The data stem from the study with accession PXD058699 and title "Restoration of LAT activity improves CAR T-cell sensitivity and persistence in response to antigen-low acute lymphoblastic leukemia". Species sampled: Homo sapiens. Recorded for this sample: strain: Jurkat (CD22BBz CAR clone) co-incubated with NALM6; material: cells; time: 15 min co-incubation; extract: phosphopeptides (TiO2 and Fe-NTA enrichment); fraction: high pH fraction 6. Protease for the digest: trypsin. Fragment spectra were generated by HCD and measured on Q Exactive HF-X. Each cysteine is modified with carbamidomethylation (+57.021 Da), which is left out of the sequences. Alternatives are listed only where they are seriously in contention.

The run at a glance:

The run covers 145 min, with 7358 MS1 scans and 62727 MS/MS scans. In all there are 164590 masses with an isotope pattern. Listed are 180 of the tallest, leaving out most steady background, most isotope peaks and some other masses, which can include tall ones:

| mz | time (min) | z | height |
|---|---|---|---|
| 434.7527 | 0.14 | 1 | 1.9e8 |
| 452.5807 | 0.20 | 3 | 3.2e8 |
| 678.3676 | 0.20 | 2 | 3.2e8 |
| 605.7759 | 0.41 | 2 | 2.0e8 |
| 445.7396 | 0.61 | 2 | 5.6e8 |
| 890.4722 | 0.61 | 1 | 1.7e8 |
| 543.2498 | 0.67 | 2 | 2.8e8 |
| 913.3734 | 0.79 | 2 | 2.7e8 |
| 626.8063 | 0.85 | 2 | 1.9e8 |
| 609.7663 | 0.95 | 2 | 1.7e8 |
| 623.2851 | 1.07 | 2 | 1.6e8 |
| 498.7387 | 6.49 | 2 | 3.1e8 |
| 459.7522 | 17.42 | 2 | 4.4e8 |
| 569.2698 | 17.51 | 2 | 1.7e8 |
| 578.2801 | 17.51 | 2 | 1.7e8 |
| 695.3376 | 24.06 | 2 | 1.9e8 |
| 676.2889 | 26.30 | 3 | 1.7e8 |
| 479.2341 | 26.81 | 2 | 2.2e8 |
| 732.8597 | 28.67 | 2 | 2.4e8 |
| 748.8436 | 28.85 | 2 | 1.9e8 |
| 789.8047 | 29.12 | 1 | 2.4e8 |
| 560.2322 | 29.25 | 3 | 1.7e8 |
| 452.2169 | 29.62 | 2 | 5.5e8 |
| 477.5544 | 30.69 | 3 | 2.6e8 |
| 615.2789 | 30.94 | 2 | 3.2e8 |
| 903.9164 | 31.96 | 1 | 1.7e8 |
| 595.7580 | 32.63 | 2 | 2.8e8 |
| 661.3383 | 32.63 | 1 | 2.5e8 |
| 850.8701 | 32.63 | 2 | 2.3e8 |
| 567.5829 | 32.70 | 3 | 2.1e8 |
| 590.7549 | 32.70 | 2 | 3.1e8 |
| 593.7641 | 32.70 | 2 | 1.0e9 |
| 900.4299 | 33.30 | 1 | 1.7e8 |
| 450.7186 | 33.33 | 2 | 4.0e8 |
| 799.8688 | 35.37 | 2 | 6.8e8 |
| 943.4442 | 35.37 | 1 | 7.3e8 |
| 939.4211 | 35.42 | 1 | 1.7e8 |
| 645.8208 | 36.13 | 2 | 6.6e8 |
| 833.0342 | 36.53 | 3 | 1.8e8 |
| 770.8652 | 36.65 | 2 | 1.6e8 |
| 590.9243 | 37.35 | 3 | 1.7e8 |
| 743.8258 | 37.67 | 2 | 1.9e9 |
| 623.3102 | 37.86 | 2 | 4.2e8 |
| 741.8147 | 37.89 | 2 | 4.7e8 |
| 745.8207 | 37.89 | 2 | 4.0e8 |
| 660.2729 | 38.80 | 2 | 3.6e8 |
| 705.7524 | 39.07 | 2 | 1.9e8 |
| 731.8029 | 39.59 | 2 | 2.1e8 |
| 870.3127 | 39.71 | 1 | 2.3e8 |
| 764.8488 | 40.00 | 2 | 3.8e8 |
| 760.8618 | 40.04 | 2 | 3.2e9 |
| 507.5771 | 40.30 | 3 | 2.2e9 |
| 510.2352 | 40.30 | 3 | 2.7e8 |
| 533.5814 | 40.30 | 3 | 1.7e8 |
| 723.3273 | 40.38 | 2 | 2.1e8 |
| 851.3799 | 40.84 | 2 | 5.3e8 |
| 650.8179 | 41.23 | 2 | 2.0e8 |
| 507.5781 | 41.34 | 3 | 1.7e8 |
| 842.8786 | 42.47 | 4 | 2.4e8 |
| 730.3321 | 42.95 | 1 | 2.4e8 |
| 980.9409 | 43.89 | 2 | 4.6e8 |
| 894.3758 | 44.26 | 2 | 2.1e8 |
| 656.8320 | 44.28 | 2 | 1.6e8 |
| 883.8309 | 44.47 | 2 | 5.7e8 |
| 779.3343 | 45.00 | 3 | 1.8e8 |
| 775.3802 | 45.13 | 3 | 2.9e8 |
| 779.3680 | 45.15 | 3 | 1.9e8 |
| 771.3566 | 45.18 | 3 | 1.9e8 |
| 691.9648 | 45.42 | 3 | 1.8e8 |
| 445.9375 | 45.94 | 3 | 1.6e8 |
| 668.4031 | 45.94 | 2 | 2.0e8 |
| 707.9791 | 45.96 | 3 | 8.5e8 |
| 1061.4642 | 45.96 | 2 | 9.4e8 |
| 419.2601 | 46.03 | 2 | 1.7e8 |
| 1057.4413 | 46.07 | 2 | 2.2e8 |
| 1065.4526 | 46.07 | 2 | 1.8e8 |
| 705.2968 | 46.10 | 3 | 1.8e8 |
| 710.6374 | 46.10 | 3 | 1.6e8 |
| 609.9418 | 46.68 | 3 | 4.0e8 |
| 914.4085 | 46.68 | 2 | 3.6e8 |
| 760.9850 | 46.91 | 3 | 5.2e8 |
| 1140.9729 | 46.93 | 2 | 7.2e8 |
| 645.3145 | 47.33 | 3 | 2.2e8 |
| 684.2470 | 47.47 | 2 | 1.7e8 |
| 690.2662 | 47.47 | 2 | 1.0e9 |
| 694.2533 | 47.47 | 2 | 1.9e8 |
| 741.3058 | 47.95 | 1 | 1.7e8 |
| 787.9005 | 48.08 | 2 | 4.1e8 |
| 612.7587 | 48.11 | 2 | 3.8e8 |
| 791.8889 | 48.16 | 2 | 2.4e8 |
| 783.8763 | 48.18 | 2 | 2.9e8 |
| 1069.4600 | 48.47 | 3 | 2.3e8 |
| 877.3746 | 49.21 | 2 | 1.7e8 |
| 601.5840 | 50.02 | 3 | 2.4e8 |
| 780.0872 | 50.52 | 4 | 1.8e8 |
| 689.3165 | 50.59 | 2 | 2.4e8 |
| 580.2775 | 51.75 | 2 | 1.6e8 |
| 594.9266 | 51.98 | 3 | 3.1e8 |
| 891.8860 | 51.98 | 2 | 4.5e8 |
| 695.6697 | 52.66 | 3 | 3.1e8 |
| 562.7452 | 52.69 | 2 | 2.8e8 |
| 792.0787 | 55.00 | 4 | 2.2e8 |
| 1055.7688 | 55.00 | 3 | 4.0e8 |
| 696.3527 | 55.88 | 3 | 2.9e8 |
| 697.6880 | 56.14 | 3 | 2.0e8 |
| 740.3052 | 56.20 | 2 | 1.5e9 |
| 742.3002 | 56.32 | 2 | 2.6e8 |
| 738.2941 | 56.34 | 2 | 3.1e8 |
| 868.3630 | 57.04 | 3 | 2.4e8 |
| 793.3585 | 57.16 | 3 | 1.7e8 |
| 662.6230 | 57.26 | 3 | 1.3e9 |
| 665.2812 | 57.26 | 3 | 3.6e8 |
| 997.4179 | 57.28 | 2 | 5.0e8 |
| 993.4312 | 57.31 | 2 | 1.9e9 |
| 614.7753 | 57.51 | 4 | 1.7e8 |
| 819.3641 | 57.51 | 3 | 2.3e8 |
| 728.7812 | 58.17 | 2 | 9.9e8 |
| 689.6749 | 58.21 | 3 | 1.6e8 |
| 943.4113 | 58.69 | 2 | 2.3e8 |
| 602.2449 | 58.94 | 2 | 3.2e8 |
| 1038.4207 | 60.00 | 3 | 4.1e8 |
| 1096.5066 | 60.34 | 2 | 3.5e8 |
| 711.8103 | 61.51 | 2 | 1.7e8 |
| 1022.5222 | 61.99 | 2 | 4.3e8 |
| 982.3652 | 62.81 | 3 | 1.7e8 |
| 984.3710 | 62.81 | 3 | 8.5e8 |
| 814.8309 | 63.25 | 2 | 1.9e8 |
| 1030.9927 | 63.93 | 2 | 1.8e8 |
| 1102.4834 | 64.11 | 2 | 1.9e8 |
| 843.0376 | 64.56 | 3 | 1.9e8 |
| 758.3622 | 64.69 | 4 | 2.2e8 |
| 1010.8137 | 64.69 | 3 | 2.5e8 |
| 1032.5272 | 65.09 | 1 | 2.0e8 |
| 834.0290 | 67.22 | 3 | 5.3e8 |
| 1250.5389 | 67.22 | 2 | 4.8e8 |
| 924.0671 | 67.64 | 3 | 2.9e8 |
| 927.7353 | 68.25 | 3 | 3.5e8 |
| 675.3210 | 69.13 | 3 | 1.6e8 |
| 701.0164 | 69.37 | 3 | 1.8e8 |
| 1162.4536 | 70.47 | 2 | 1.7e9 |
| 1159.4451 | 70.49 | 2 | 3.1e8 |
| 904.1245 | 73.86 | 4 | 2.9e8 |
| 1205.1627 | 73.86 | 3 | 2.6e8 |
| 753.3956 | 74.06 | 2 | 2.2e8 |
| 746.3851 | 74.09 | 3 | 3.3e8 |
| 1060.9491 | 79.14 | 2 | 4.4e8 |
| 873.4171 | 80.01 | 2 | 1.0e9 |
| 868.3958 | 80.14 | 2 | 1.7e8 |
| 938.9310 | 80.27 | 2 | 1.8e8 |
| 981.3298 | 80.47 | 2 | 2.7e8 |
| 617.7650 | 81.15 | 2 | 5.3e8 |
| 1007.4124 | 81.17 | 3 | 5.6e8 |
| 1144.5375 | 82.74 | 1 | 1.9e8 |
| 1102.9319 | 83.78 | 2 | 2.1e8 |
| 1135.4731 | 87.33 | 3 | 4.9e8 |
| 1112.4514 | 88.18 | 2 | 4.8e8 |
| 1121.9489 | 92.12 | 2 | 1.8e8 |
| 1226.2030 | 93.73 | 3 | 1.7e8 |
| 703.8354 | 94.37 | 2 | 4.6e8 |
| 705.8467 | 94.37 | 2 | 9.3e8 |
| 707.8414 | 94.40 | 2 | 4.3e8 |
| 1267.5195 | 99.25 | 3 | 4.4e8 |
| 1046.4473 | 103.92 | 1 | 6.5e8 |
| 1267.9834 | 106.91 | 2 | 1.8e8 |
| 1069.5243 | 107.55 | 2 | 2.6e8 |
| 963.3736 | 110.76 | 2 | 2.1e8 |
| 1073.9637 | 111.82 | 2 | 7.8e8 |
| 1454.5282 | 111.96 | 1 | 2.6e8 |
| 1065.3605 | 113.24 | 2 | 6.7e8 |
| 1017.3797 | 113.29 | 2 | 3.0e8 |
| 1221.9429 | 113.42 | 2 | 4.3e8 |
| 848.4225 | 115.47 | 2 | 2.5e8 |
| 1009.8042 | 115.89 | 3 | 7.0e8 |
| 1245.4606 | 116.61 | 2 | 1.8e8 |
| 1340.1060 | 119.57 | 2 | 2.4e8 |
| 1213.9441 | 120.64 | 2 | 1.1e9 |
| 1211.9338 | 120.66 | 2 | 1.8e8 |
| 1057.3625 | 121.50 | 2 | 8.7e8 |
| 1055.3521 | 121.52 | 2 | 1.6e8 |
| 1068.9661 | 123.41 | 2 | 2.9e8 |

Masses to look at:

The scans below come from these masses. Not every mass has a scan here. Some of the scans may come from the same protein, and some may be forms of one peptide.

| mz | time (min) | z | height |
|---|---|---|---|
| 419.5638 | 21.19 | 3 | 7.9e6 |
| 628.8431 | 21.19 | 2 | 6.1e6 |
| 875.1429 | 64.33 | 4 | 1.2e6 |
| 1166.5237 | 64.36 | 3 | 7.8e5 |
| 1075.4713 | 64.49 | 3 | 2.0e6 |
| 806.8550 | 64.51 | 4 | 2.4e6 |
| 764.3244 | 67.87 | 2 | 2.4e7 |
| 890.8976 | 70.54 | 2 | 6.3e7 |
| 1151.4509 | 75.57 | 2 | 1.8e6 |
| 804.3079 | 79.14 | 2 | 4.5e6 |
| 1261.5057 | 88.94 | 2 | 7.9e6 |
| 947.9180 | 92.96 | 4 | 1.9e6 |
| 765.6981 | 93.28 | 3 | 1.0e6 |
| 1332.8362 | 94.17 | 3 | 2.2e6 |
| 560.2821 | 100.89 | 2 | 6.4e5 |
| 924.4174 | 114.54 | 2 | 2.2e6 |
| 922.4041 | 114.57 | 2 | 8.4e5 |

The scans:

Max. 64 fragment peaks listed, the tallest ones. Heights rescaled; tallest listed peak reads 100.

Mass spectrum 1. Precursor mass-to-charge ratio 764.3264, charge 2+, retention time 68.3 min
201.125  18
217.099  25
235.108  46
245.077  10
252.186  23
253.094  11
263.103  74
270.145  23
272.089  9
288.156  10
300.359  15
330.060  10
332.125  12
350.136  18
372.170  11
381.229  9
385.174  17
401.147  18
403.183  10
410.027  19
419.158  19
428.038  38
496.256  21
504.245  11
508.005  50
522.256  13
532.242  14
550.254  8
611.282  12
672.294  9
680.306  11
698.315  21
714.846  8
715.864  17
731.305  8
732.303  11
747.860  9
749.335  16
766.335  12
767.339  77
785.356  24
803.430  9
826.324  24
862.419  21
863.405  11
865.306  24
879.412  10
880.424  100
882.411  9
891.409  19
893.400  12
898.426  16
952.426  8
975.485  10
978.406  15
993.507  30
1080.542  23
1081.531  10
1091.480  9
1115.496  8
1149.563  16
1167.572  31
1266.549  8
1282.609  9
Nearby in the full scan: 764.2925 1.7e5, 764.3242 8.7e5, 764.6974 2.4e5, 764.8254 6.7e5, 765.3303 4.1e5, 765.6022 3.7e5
Peptide: FDSSLLS[Phospho]SDDETK[Label:2H(4)] (70%); else FDSSLLSS[Phospho]DDETK[Label:2H(4)] (30%)
Source protein: DNA excision repair protein ERCC-5 (ERCC5, P28715)
Peak assignments, taking the likeliest candidate:
- y2, 252.186
- y3, 381.229
- y4, 496.256
- y5, 611.282
- y6, 698.315
- y7, 865.306
- y8, 978.406
- y9, 1091.480
- b2, 263.103
- b3, 350.136
- b5, 550.254
- y6-18, 680.306
- y7-98, 767.339
- y8-98, 880.424
- y9-98, 993.507
- y10-98, 1080.542
- y11-98, 1167.572
- y12-98, 1282.609
- b3-18, 332.125
- b4-18, 419.158
- b5-18, 532.242
- a2, 235.108
- a5, 522.256
- SL internal, 201.125
- DE internal, 245.077
- SSL-18 internal, 270.145
- SSL internal, 288.156
- DSSL internal, 403.183

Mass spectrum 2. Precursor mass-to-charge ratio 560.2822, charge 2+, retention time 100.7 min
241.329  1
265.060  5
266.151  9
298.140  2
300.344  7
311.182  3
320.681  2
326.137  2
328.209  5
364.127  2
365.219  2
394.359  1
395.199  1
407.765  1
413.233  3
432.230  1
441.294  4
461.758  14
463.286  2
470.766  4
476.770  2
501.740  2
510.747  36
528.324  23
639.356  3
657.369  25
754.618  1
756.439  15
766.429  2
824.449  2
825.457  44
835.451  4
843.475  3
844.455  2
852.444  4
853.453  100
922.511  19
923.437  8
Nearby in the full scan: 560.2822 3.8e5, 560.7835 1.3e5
Peptide: VPS[Phospho]VESLFR[Label:13C(6)] (99%)
Source protein: Golgin subfamily A member 4 (GOLGA4, Q13439)
Peak assignments:
- y2, 328.209
- y3, 441.294
- y4, 528.324
- y5, 657.369
- y6, 756.439
- y7, 923.437
- y8^2, 510.747
- b3, 364.127
- y2-17, 311.182
- y5-18, 639.356
- y7-98, 825.457
- y7-98^2, 413.233
- y8-98, 922.511
- y8-98^2, 461.758
- y8-18^2, 501.740
- b3-98, 266.151
- b4-98, 365.219
- PS[Phospho] internal, 265.060

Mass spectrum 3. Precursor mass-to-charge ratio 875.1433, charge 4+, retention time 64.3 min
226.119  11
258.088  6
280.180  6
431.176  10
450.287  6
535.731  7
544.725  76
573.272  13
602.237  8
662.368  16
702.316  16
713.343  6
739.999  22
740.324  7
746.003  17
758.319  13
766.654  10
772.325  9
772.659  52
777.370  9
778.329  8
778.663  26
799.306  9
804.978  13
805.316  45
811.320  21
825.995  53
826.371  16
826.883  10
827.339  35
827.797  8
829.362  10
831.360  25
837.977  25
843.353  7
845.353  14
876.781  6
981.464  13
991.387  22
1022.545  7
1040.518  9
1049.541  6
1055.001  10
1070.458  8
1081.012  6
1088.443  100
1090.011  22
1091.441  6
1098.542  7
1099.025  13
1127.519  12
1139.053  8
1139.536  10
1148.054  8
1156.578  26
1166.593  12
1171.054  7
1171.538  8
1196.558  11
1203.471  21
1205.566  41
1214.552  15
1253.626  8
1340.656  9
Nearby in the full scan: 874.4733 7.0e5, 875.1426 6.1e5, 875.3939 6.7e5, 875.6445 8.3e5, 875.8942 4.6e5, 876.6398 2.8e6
Peptide: TR[Label:13C(6)]S[Phospho]PTESPQSSGSGSR[Label:13C(6)]PVAFSVDPCEEYNDR[Label:13C(6)] (90%); else T[Phospho]R[Label:13C(6)]SPTESPQSSGSGSR[Label:13C(6)]PVAFSVDPCEEYNDR[Label:13C(6)] (5%)
Source protein: Ubiquitin thioesterase ZRANB1 (ZRANB1, Q9UGI0)
Peak assignments, taking the likeliest candidate:
- y4, 573.272
- y5, 702.316
- y6, 831.360
- y7, 991.387
- y8, 1088.443
- y8^2, 544.725
- y9, 1203.471
- y9^2, 602.237
- y20^2, 1127.519
- y22^2, 1214.552
- b3, 431.176
- b6, 758.319
- b7, 845.353
- b9, 1070.458
- b9^2, 535.731
- b19^2, 981.464
- b20^2, 1055.001
- b22^2, 1148.054
- b23^2, 1205.566
- b7-18, 827.339
- b21-17^2, 1090.011
- b22-18^2, 1139.053
- b22-17^2, 1139.536
- b23-98^2, 1156.578
- b23-18^2, 1196.558
- PQ internal, 226.119

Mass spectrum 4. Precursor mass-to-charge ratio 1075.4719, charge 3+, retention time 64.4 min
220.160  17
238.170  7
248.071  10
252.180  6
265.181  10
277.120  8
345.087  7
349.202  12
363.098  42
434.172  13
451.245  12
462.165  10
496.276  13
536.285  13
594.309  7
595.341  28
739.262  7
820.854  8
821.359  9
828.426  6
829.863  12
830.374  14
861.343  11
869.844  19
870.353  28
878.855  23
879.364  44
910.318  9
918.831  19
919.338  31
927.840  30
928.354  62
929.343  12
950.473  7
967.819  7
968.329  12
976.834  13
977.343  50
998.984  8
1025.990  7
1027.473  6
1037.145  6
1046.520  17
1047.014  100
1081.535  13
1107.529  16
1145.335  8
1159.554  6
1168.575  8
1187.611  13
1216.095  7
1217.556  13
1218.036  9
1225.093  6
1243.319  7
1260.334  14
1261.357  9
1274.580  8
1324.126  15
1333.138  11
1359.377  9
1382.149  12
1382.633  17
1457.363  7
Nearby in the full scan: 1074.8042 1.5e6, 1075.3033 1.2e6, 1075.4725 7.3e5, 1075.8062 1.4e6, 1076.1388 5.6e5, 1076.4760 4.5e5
Peptide: CSDVSELSSS[Phospho]PPGPYHQEPYVCK[Label:2H(4)]PEER[Label:13C(6)] (85%); else another sequence or form (15%)
Source protein: 5'-AMP-activated protein kinase subunit beta-1 (PRKAB1, Q9Y478)
Peak assignments:
- y4, 536.285
- y6, 828.426
- y9, 1187.611
- y9^2, 594.309
- y17^2, 1047.014
- y20^2, 1217.556
- y23^2, 1382.149
- b2, 248.071
- b3, 363.098
- b4, 462.165
- y18-98^2, 1081.535
- y20-98^2, 1168.575
- y21-98^2, 1225.093
- y23-98^2, 1333.138
- b3-18, 345.087
- a4, 434.172

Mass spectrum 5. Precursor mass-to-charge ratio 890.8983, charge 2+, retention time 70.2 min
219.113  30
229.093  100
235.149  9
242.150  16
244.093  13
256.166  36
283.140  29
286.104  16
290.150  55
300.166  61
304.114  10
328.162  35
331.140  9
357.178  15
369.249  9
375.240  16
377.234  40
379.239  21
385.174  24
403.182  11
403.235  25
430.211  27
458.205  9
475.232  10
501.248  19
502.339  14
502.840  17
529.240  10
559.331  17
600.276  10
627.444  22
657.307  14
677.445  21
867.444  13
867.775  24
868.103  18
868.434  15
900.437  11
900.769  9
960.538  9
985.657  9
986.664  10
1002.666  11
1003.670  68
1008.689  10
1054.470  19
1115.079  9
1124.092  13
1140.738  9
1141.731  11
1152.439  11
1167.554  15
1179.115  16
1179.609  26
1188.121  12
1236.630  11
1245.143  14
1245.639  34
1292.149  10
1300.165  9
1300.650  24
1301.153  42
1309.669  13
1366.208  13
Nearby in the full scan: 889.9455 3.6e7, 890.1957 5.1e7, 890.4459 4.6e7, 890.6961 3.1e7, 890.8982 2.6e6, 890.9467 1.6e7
Peptide: TDSVIIADQT[Phospho]PT[Phospho]PTR[Label:13C(6)] (85%); else another sequence or form (15%)
Source protein: Cyclic AMP-dependent transcription factor ATF-7 (ATF7, P17544)
Peak assignments:
- y3, 379.239
- y5, 657.307
- y9, 1152.439
- b3, 304.114
- b4, 403.182
- y5-98, 559.331
- y9-98, 1054.470
- y10-98, 1167.554
- b3-18, 286.104
- b4-18, 385.174

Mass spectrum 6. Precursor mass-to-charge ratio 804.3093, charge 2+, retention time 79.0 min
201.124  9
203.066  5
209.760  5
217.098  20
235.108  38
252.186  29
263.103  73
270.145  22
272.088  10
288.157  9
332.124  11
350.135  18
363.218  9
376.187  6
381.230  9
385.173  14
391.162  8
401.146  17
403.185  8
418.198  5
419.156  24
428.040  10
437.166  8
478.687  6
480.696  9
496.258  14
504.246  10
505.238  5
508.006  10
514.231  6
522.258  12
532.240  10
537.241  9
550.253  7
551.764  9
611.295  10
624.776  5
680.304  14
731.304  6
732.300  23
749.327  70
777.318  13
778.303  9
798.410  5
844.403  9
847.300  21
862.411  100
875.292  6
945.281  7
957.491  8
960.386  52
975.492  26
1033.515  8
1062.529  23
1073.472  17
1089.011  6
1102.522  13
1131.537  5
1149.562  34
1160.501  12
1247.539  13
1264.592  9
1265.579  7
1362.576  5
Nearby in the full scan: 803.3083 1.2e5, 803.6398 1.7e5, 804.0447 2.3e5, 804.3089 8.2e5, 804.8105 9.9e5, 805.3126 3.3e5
Peptide: FDSSLLS[Phospho]S[Phospho]DDETK[Label:2H(4)] (99%)
Source protein: DNA excision repair protein ERCC-5 (ERCC5, P28715)
Peak assignments:
- y2, 252.186
- y3, 381.230
- y4, 496.258
- y7, 945.281
- b2, 263.103
- b3, 350.135
- b4, 437.166
- b5, 550.253
- y3-18, 363.218
- y6-98, 680.304
- y7-98, 847.300
- y8-98, 960.386
- y8-98^2, 480.696
- y9-98, 1073.472
- y9-98^2, 537.241
- y10-98, 1160.501
- y11-98, 1247.539
- y12-98, 1362.576
- b3-18, 332.124
- b4-18, 419.156
- b5-18, 532.240
- a2, 235.108
- a5, 522.258
- SL internal, 201.124
- DS internal, 203.066
- SSL-18 internal, 270.145
- SSL internal, 288.157
- DSSL internal, 403.185

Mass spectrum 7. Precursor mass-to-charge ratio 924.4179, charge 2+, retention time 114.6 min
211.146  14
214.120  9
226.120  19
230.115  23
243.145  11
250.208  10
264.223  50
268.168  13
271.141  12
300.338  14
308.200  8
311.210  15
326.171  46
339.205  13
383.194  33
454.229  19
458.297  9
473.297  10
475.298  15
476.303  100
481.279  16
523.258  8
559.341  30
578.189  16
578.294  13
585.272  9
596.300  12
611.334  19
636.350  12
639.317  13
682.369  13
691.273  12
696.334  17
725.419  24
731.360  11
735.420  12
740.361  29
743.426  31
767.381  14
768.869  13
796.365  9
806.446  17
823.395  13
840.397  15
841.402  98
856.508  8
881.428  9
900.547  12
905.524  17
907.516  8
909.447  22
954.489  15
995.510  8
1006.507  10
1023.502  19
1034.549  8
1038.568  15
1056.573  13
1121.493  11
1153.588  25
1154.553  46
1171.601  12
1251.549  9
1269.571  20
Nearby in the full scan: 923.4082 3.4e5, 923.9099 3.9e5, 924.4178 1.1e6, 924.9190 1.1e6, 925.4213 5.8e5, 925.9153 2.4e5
Peptide: AAAGPLDMS[Phospho]LPST[Phospho]PDIK[Label:2H(4)] (98%)
Source protein: Cyclic AMP-dependent transcription factor ATF-7 (ATF7, P17544)
Peak assignments:
- y2, 264.223
- y4, 476.303
- y7, 841.402
- y8, 954.489
- y9, 1121.493
- b3, 214.120
- b4, 271.141
- b6, 481.279
- y4-18, 458.297
- y5-98, 559.341
- y7-98, 743.426
- y7-18, 823.395
- y8-98, 856.508
- y9-98, 1023.502
- y10-98, 1154.553
- y11-98, 1269.571
- y13-98^2, 740.361
- y14-98^2, 768.869
- b7-18, 578.294
- b9-98, 796.365
- b10-98, 909.447
- b11-98, 1006.507
- a4, 243.145
- PL internal, 211.146
- AGP internal, 226.120
- GPL internal, 268.168
- PLD internal, 326.171
- AGPL internal, 339.205
- GPLD internal, 383.194
- PST[Phospho]PD internal, 578.189
- PST[Phospho]PDI internal, 691.273

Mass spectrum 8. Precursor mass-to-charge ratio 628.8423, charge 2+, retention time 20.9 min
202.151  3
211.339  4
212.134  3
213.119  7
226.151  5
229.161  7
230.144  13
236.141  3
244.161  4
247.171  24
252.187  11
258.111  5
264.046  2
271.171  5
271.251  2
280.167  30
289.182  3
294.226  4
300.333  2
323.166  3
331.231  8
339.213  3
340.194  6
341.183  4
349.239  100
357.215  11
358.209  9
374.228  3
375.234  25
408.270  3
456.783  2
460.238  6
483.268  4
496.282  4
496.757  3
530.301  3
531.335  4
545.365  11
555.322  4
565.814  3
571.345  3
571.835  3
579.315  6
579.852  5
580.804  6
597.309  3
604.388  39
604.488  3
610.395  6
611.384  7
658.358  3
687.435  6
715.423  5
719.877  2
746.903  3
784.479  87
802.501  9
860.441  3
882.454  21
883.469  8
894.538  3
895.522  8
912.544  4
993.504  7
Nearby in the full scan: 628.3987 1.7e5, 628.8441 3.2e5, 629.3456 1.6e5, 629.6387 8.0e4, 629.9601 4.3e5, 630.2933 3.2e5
Peptide: NK[Label:2H(4)]QPT[Phospho]PVNIR[Label:13C(6)] (99%)
Source protein: Chromatin target of PRMT1 protein (CHTOP, Q9Y3Y2)
Peak assignments:
- y2, 294.226
- y3, 408.270
- y5, 604.388
- y7, 882.454
- b2, 247.171
- b3, 375.234
- y6-98, 687.435
- y7-98, 784.479
- y8-98, 912.544
- y8-17, 993.504
- y8-98^2, 456.783
- y8-18^2, 496.757
- b2-18, 229.161
- b2-17, 230.144
- b3-18, 357.215
- b3-17, 358.209
- b5-98, 555.322
- parent-98^2, 579.852

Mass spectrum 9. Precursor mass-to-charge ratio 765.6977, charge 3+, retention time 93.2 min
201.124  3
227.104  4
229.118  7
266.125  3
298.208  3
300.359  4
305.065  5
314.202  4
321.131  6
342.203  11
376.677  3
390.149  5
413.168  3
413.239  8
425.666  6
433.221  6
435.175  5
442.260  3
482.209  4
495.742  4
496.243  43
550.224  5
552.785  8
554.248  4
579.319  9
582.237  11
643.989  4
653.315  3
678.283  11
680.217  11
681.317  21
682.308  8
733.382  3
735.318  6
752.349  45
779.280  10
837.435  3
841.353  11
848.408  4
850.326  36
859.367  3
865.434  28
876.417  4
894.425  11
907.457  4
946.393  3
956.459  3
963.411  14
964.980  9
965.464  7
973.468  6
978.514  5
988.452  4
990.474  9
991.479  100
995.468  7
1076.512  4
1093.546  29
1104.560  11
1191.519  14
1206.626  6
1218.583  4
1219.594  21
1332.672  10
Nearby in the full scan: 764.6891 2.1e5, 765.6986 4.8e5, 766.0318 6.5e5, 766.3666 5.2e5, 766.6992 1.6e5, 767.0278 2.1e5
Peptide: S[Phospho]HNNFVAILDLPEGEHQYK[Label:2H(4)] (99%)
Source protein: 5'-AMP-activated protein kinase subunit beta-1 (PRKAB1, Q9Y478)
Peak assignments:
- y2, 314.202
- y3, 442.260
- y4, 579.319
- y7, 894.425
- y8, 991.479
- y8^2, 496.243
- y9, 1104.560
- y9^2, 552.785
- y10, 1219.594
- y11, 1332.672
- b2, 305.065
- b5, 680.217
- b6^2, 390.149
- b7, 850.326
- b7^2, 425.666
- b8, 963.411
- b8^2, 482.209
- b10, 1191.519
- y7-18, 876.417
- y8-18, 973.468
- b3-98, 321.131
- b4-98, 435.175
- b5-98, 582.237
- b6-98, 681.317
- b7-98, 752.349
- b7-98^2, 376.677
- b8-98, 865.434
- b8-98^2, 433.221
- b9-98, 978.514
- b10-98, 1093.546
- b11-98, 1206.626
- LD-28 internal, 201.124
- PE internal, 227.104
- LD internal, 229.118
- HQ internal, 266.125
- ILD internal, 342.203
- PEGE internal, 413.168
- AILD internal, 413.239
- PEGEH internal, 550.224
- PEGEHQ internal, 678.283

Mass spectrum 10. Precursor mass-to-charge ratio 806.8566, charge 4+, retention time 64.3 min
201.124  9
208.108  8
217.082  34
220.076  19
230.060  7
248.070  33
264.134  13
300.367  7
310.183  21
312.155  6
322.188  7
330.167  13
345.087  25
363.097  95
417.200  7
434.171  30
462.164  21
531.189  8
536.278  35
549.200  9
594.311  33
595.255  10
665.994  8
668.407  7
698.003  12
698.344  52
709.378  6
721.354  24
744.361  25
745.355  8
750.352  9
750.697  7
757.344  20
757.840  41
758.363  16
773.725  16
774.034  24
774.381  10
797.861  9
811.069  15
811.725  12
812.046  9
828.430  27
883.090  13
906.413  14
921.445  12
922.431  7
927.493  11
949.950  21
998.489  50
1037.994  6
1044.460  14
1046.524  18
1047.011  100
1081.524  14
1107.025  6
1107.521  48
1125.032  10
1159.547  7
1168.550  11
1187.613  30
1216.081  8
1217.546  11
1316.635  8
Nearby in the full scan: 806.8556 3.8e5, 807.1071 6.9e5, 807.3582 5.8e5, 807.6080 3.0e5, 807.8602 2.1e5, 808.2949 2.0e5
Same neutral mass as scan 4, at another charge and at about the same time. Shared peaks include that scan's b3, b4, y4, y6, y9, y9^2, y17^2 and y20^2.
Peptide: CSDVSELSSS[Phospho]PPGPYHQEPYVCK[Label:2H(4)]PEER[Label:13C(6)] (95%)
Source protein: 5'-AMP-activated protein kinase subunit beta-1 (PRKAB1, Q9Y478)
Peak assignments:
- y2, 310.183
- y4, 536.278
- y5, 668.407
- y6, 828.430
- y7, 927.493
- y9, 1187.613
- y9^2, 594.311
- y14^2, 921.445
- y15^2, 949.950
- y16^2, 998.489
- y16^3, 665.994
- y17^2, 1047.011
- y17^3, 698.344
- y20^2, 1217.546
- b2, 248.070
- b3, 363.097
- b4, 462.164
- b5, 549.200
- y18-98^2, 1081.524
- y19-98^2, 1125.032
- y20-98^2, 1168.550
- b2-18, 230.060
- b3-18, 345.087
- b5-18, 531.189
- a2, 220.076
- a4, 434.171
- LS internal, 201.124
- SE internal, 217.082
- SEL-18 internal, 312.155
- SEL internal, 330.167
- SELS internal, 417.200

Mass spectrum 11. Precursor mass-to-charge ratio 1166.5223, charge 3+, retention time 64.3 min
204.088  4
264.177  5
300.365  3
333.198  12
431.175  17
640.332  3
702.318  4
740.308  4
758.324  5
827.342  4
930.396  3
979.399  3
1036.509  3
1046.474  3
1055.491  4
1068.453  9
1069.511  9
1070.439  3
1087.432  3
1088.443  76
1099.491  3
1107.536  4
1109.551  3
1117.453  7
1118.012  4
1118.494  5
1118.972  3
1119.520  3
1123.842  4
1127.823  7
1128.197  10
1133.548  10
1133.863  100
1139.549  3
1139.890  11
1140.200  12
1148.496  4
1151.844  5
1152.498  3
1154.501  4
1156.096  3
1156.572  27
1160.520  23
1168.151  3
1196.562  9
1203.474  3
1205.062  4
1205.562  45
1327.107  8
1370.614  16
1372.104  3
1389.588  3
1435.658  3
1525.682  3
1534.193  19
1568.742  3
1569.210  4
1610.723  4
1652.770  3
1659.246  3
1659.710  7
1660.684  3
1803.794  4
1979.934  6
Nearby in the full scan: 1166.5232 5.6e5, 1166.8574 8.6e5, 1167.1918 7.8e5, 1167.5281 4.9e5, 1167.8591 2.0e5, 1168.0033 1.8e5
Same neutral mass as scan 3, in a different charge state and at about the same time. Recurring here: that scan's b3, b6, b23^2, y5, y8 and y9.
Peptide: TR[Label:13C(6)]S[Phospho]PTESPQSSGSGSR[Label:13C(6)]PVAFSVDPCEEYNDR[Label:13C(6)] (90%)
Source protein: Ubiquitin thioesterase ZRANB1 (ZRANB1, Q9UGI0)
Peak assignments:
- y5, 702.318
- y8, 1088.443
- y9, 1203.474
- y15, 1803.794
- y18^2, 1055.491
- y24^2, 1327.107
- y25^2, 1370.614
- y28^2, 1534.193
- b2, 264.177
- b3, 431.175
- b6, 758.324
- b23^2, 1205.562
- y8-18, 1070.439
- y28-17^2, 1525.682
- b3-98, 333.198
- b6-18, 740.308
- b7-18, 827.342
- b20-17^2, 1046.474
- b23-98^2, 1156.572
- b23-18^2, 1196.562
- parent-98^3, 1133.863
- parent-18^3, 1160.520

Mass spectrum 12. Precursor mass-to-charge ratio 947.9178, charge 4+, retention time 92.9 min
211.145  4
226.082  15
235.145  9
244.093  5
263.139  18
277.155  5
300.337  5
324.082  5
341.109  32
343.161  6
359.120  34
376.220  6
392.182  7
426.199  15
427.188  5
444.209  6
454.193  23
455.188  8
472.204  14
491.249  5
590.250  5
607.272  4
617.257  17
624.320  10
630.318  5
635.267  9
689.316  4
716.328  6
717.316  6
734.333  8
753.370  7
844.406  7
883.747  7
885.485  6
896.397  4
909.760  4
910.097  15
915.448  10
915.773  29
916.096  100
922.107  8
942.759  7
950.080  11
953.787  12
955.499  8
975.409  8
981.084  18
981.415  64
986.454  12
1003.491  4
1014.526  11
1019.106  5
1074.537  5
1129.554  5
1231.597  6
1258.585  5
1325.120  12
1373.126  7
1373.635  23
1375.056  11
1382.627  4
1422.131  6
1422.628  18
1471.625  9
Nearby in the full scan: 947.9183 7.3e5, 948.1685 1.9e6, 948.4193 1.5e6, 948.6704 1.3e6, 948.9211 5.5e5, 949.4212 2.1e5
Peptide: ENDLYVLPPLQEEEK[Label:2H(4)]HS[Phospho]S[Phospho]EEEDEK[Label:2H(4)]EWQER[Label:13C(6)] (90%)
Source protein: DNA excision repair protein ERCC-5 (ERCC5, P28715)
Peak assignments:
- y4, 624.320
- y5, 753.370
- y6, 885.485
- y7, 1014.526
- y8, 1129.554
- y9, 1258.585
- y22^2, 1471.625
- y22^3, 981.415
- y23^3, 1019.106
- b2, 244.093
- b3, 359.120
- b4, 472.204
- b5, 635.267
- b6, 734.333
- y22-98^2, 1422.628
- b2-18, 226.082
- b3-18, 341.109
- b4-18, 454.193
- b5-18, 617.257
- b6-18, 716.328
- b6-17, 717.316
- a4, 444.209
- a5, 607.272
- LP internal, 211.145
- YV-28 internal, 235.145
- YV internal, 263.139
- LY internal, 277.155
- NDL internal, 343.161
- DLY internal, 392.182
- DLYV internal, 491.249

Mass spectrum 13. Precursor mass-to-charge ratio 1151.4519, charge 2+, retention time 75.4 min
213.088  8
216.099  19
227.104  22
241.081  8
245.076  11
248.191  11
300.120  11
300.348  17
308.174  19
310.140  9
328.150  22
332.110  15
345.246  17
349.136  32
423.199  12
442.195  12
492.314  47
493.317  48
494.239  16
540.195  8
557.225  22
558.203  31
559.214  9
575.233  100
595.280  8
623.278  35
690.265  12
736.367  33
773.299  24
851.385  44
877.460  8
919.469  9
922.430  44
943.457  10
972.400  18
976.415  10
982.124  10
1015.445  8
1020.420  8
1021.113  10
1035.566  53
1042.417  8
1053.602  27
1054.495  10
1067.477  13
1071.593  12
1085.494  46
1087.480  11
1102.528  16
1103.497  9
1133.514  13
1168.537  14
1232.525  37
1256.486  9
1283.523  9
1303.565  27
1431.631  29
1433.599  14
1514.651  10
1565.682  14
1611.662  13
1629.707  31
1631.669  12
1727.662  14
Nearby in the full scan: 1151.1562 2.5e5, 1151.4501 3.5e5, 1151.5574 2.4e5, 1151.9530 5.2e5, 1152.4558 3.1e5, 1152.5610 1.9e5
Peptide: GHLDAELDAYM[Oxidation]AQT[Phospho]DPETND (99%)
Source protein: Chromatin target of PRMT1 protein (CHTOP, Q9Y3Y2)
Peak assignments:
- y3, 349.136
- y5, 575.233
- y6, 690.265
- b3, 308.174
- b4, 423.199
- b5, 494.239
- b6, 623.278
- b7, 736.367
- b8, 851.385
- b9, 922.430
- b10, 1085.494
- b11, 1232.525
- b12, 1303.565
- b13, 1431.631
- b15, 1727.662
- y3-17, 332.110
- y5-18, 557.225
- y5-17, 558.203
- y7-98, 773.299
- y9-98, 972.400
- b10-18, 1067.477
- b11-64, 1168.537
- b14-98, 1514.651
- b15-98, 1629.707
- DP internal, 213.088
- TN internal, 216.099
- PE internal, 227.104
- PET-18 internal, 310.140
- PET internal, 328.150
- PETN internal, 442.195

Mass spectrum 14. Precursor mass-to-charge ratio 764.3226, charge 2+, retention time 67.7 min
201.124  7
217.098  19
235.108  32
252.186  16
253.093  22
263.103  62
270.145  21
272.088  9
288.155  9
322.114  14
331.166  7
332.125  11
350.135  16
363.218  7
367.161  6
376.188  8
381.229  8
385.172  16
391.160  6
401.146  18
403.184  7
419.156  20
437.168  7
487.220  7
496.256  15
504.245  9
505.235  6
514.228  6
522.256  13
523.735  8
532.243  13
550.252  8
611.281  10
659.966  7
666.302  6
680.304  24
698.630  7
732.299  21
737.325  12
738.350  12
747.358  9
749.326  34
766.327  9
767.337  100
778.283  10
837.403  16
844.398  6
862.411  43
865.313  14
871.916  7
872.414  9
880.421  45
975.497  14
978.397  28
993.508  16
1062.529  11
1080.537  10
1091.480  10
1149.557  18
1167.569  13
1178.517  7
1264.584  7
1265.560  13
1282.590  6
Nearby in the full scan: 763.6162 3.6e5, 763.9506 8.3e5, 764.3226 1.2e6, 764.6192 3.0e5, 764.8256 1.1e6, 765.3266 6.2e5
Against scan 6, the neutral mass is about 79.97 Da lighter. Shared peaks include scan 6's b2, b3, b4, b5, y2, y3 and y4. Shifted by that mass: that scan's y7 to 865.313.
Peptide: FDSSLLSS[Phospho]DDETK[Label:2H(4)] (98%)
Source protein: DNA excision repair protein ERCC-5 (ERCC5, P28715)
Peak assignments:
- y2, 252.186
- y3, 381.229
- y4, 496.256
- y5, 611.281
- y6, 778.283
- y7, 865.313
- y8, 978.397
- y9, 1091.480
- y10, 1178.517
- b2, 263.103
- b3, 350.135
- b4, 437.168
- b5, 550.252
- y3-18, 363.218
- y6-98, 680.304
- y7-98, 767.337
- y8-98, 880.421
- y9-98, 993.508
- y10-98, 1080.537
- y11-98, 1167.569
- y12-98, 1282.590
- b3-18, 332.125
- b4-18, 419.156
- b5-18, 532.243
- a2, 235.108
- a5, 522.256
- SL internal, 201.124
- SSL-18 internal, 270.145
- SSL internal, 288.155
- DSSL internal, 403.184

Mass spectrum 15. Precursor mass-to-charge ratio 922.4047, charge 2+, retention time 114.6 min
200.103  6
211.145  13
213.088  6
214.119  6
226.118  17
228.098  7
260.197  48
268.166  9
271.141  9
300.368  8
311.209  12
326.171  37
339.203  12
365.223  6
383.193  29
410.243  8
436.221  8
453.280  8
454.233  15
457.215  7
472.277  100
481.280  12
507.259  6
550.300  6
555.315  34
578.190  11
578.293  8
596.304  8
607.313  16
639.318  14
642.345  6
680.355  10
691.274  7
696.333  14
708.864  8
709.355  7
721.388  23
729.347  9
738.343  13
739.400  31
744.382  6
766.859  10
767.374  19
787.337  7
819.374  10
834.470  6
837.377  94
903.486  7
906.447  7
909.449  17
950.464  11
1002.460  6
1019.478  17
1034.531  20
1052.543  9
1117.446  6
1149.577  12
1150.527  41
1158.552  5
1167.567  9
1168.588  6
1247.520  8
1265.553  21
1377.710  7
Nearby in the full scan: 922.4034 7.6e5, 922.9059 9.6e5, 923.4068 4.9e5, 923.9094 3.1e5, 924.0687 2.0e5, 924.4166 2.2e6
Against scan 7, this peptide measures about 4.03 Da lighter. Recurring here: that scan's b3, b4 and b6. Moved by the same mass: scan 7's y2 to 260.197, y4 to 472.277, y7 to 837.377, y8 to 950.464.
Peptide: AAAGPLDMS[Phospho]LPST[Phospho]PDIK (95%)
Source protein: Cyclic AMP-dependent transcription factor ATF-7 (ATF7, P17544)
Peak assignments:
- y2, 260.197
- y4, 472.277
- y7, 837.377
- y8, 950.464
- y13^2, 787.337
- b3, 214.119
- b4, 271.141
- b6, 481.280
- b7, 596.304
- y5-98, 555.315
- y6-98, 642.345
- y7-98, 739.400
- y7-18, 819.374
- y9-98, 1019.478
- y10-98, 1150.527
- y11-98, 1265.553
- y13-98^2, 738.343
- y14-98^2, 766.859
- b7-18, 578.293
- b10-98, 909.449
- a6, 453.280
- AAG internal, 200.103
- PL internal, 211.145
- PD internal, 213.088
- AGP internal, 226.118
- GPL internal, 268.166
- PLD internal, 326.171
- AGPL internal, 339.203
- GPLD internal, 383.193
- PLDM internal, 457.215
- PST[Phospho]PD internal, 578.190
- PST[Phospho]PDI internal, 691.274

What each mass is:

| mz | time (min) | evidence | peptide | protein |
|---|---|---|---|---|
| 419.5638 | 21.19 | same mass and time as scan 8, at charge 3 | NK[Label:2H(4)]QPT[Phospho]PVNIR[Label:13C(6)] | CHTOP |
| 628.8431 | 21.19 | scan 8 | NK[Label:2H(4)]QPT[Phospho]PVNIR[Label:13C(6)] | CHTOP |
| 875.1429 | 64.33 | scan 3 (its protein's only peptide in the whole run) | TR[Label:13C(6)]S[Phospho]PTESPQSSGSGSR[Label:13C(6)]PVAFSVDPCEEYNDR[Label:13C(6)] (site uncertain) | ZRANB1 (rests on one peptide) |
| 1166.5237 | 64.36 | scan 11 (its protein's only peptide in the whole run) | TR[Label:13C(6)]S[Phospho]PTESPQSSGSGSR[Label:13C(6)]PVAFSVDPCEEYNDR[Label:13C(6)] | ZRANB1 (rests on one peptide) |
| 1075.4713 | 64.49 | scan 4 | CSDVSELSSS[Phospho]PPGPYHQEPYVCK[Label:2H(4)]PEER[Label:13C(6)] | PRKAB1 |
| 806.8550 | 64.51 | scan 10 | CSDVSELSSS[Phospho]PPGPYHQEPYVCK[Label:2H(4)]PEER[Label:13C(6)] | PRKAB1 |
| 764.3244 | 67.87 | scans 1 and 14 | FDSSLLSS[Phospho]DDETK[Label:2H(4)] | ERCC5 |
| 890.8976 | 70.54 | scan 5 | TDSVIIADQT[Phospho]PT[Phospho]PTR[Label:13C(6)] | ATF7 |
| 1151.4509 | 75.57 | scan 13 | GHLDAELDAYM[Oxidation]AQT[Phospho]DPETND | CHTOP |
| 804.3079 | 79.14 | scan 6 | FDSSLLS[Phospho]S[Phospho]DDETK[Label:2H(4)] | ERCC5 |
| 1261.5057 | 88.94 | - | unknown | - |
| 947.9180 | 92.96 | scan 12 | ENDLYVLPPLQEEEK[Label:2H(4)]HS[Phospho]S[Phospho]EEEDEK[Label:2H(4)]EWQER[Label:13C(6)] | ERCC5 |
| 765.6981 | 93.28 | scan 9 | S[Phospho]HNNFVAILDLPEGEHQYK[Label:2H(4)] | PRKAB1 |
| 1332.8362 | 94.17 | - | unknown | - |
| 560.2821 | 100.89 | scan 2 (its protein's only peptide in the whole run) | VPS[Phospho]VESLFR[Label:13C(6)] | GOLGA4 (rests on one peptide) |
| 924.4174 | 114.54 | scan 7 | AAAGPLDMS[Phospho]LPST[Phospho]PDIK[Label:2H(4)] | ATF7 |
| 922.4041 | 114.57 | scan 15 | AAAGPLDMS[Phospho]LPST[Phospho]PDIK | ATF7 |

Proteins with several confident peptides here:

- Scans 1, 6, 12 and 14: 2 peptides of DNA excision repair protein ERCC-5 (ERCC5, P28715). These scans cover residues 140-168 and 556-568 of its 1186 residues.
- Scans 4, 9 and 10: 2 peptides of 5'-AMP-activated protein kinase subunit beta-1 (PRKAB1, Q9Y478). These scans cover residues 108-126 and 173-199 of its 270 residues.
- Scans 5, 7 and 15: 2 peptides of Cyclic AMP-dependent transcription factor ATF-7 (ATF7, P17544). These scans cover residues 42-56 and 89-105 of its 483 residues.
- Scans 8 and 13: 2 peptides of Chromatin target of PRMT1 protein (CHTOP, Q9Y3Y2). These scans cover residues 29-38 and 229-248 of its 248 residues.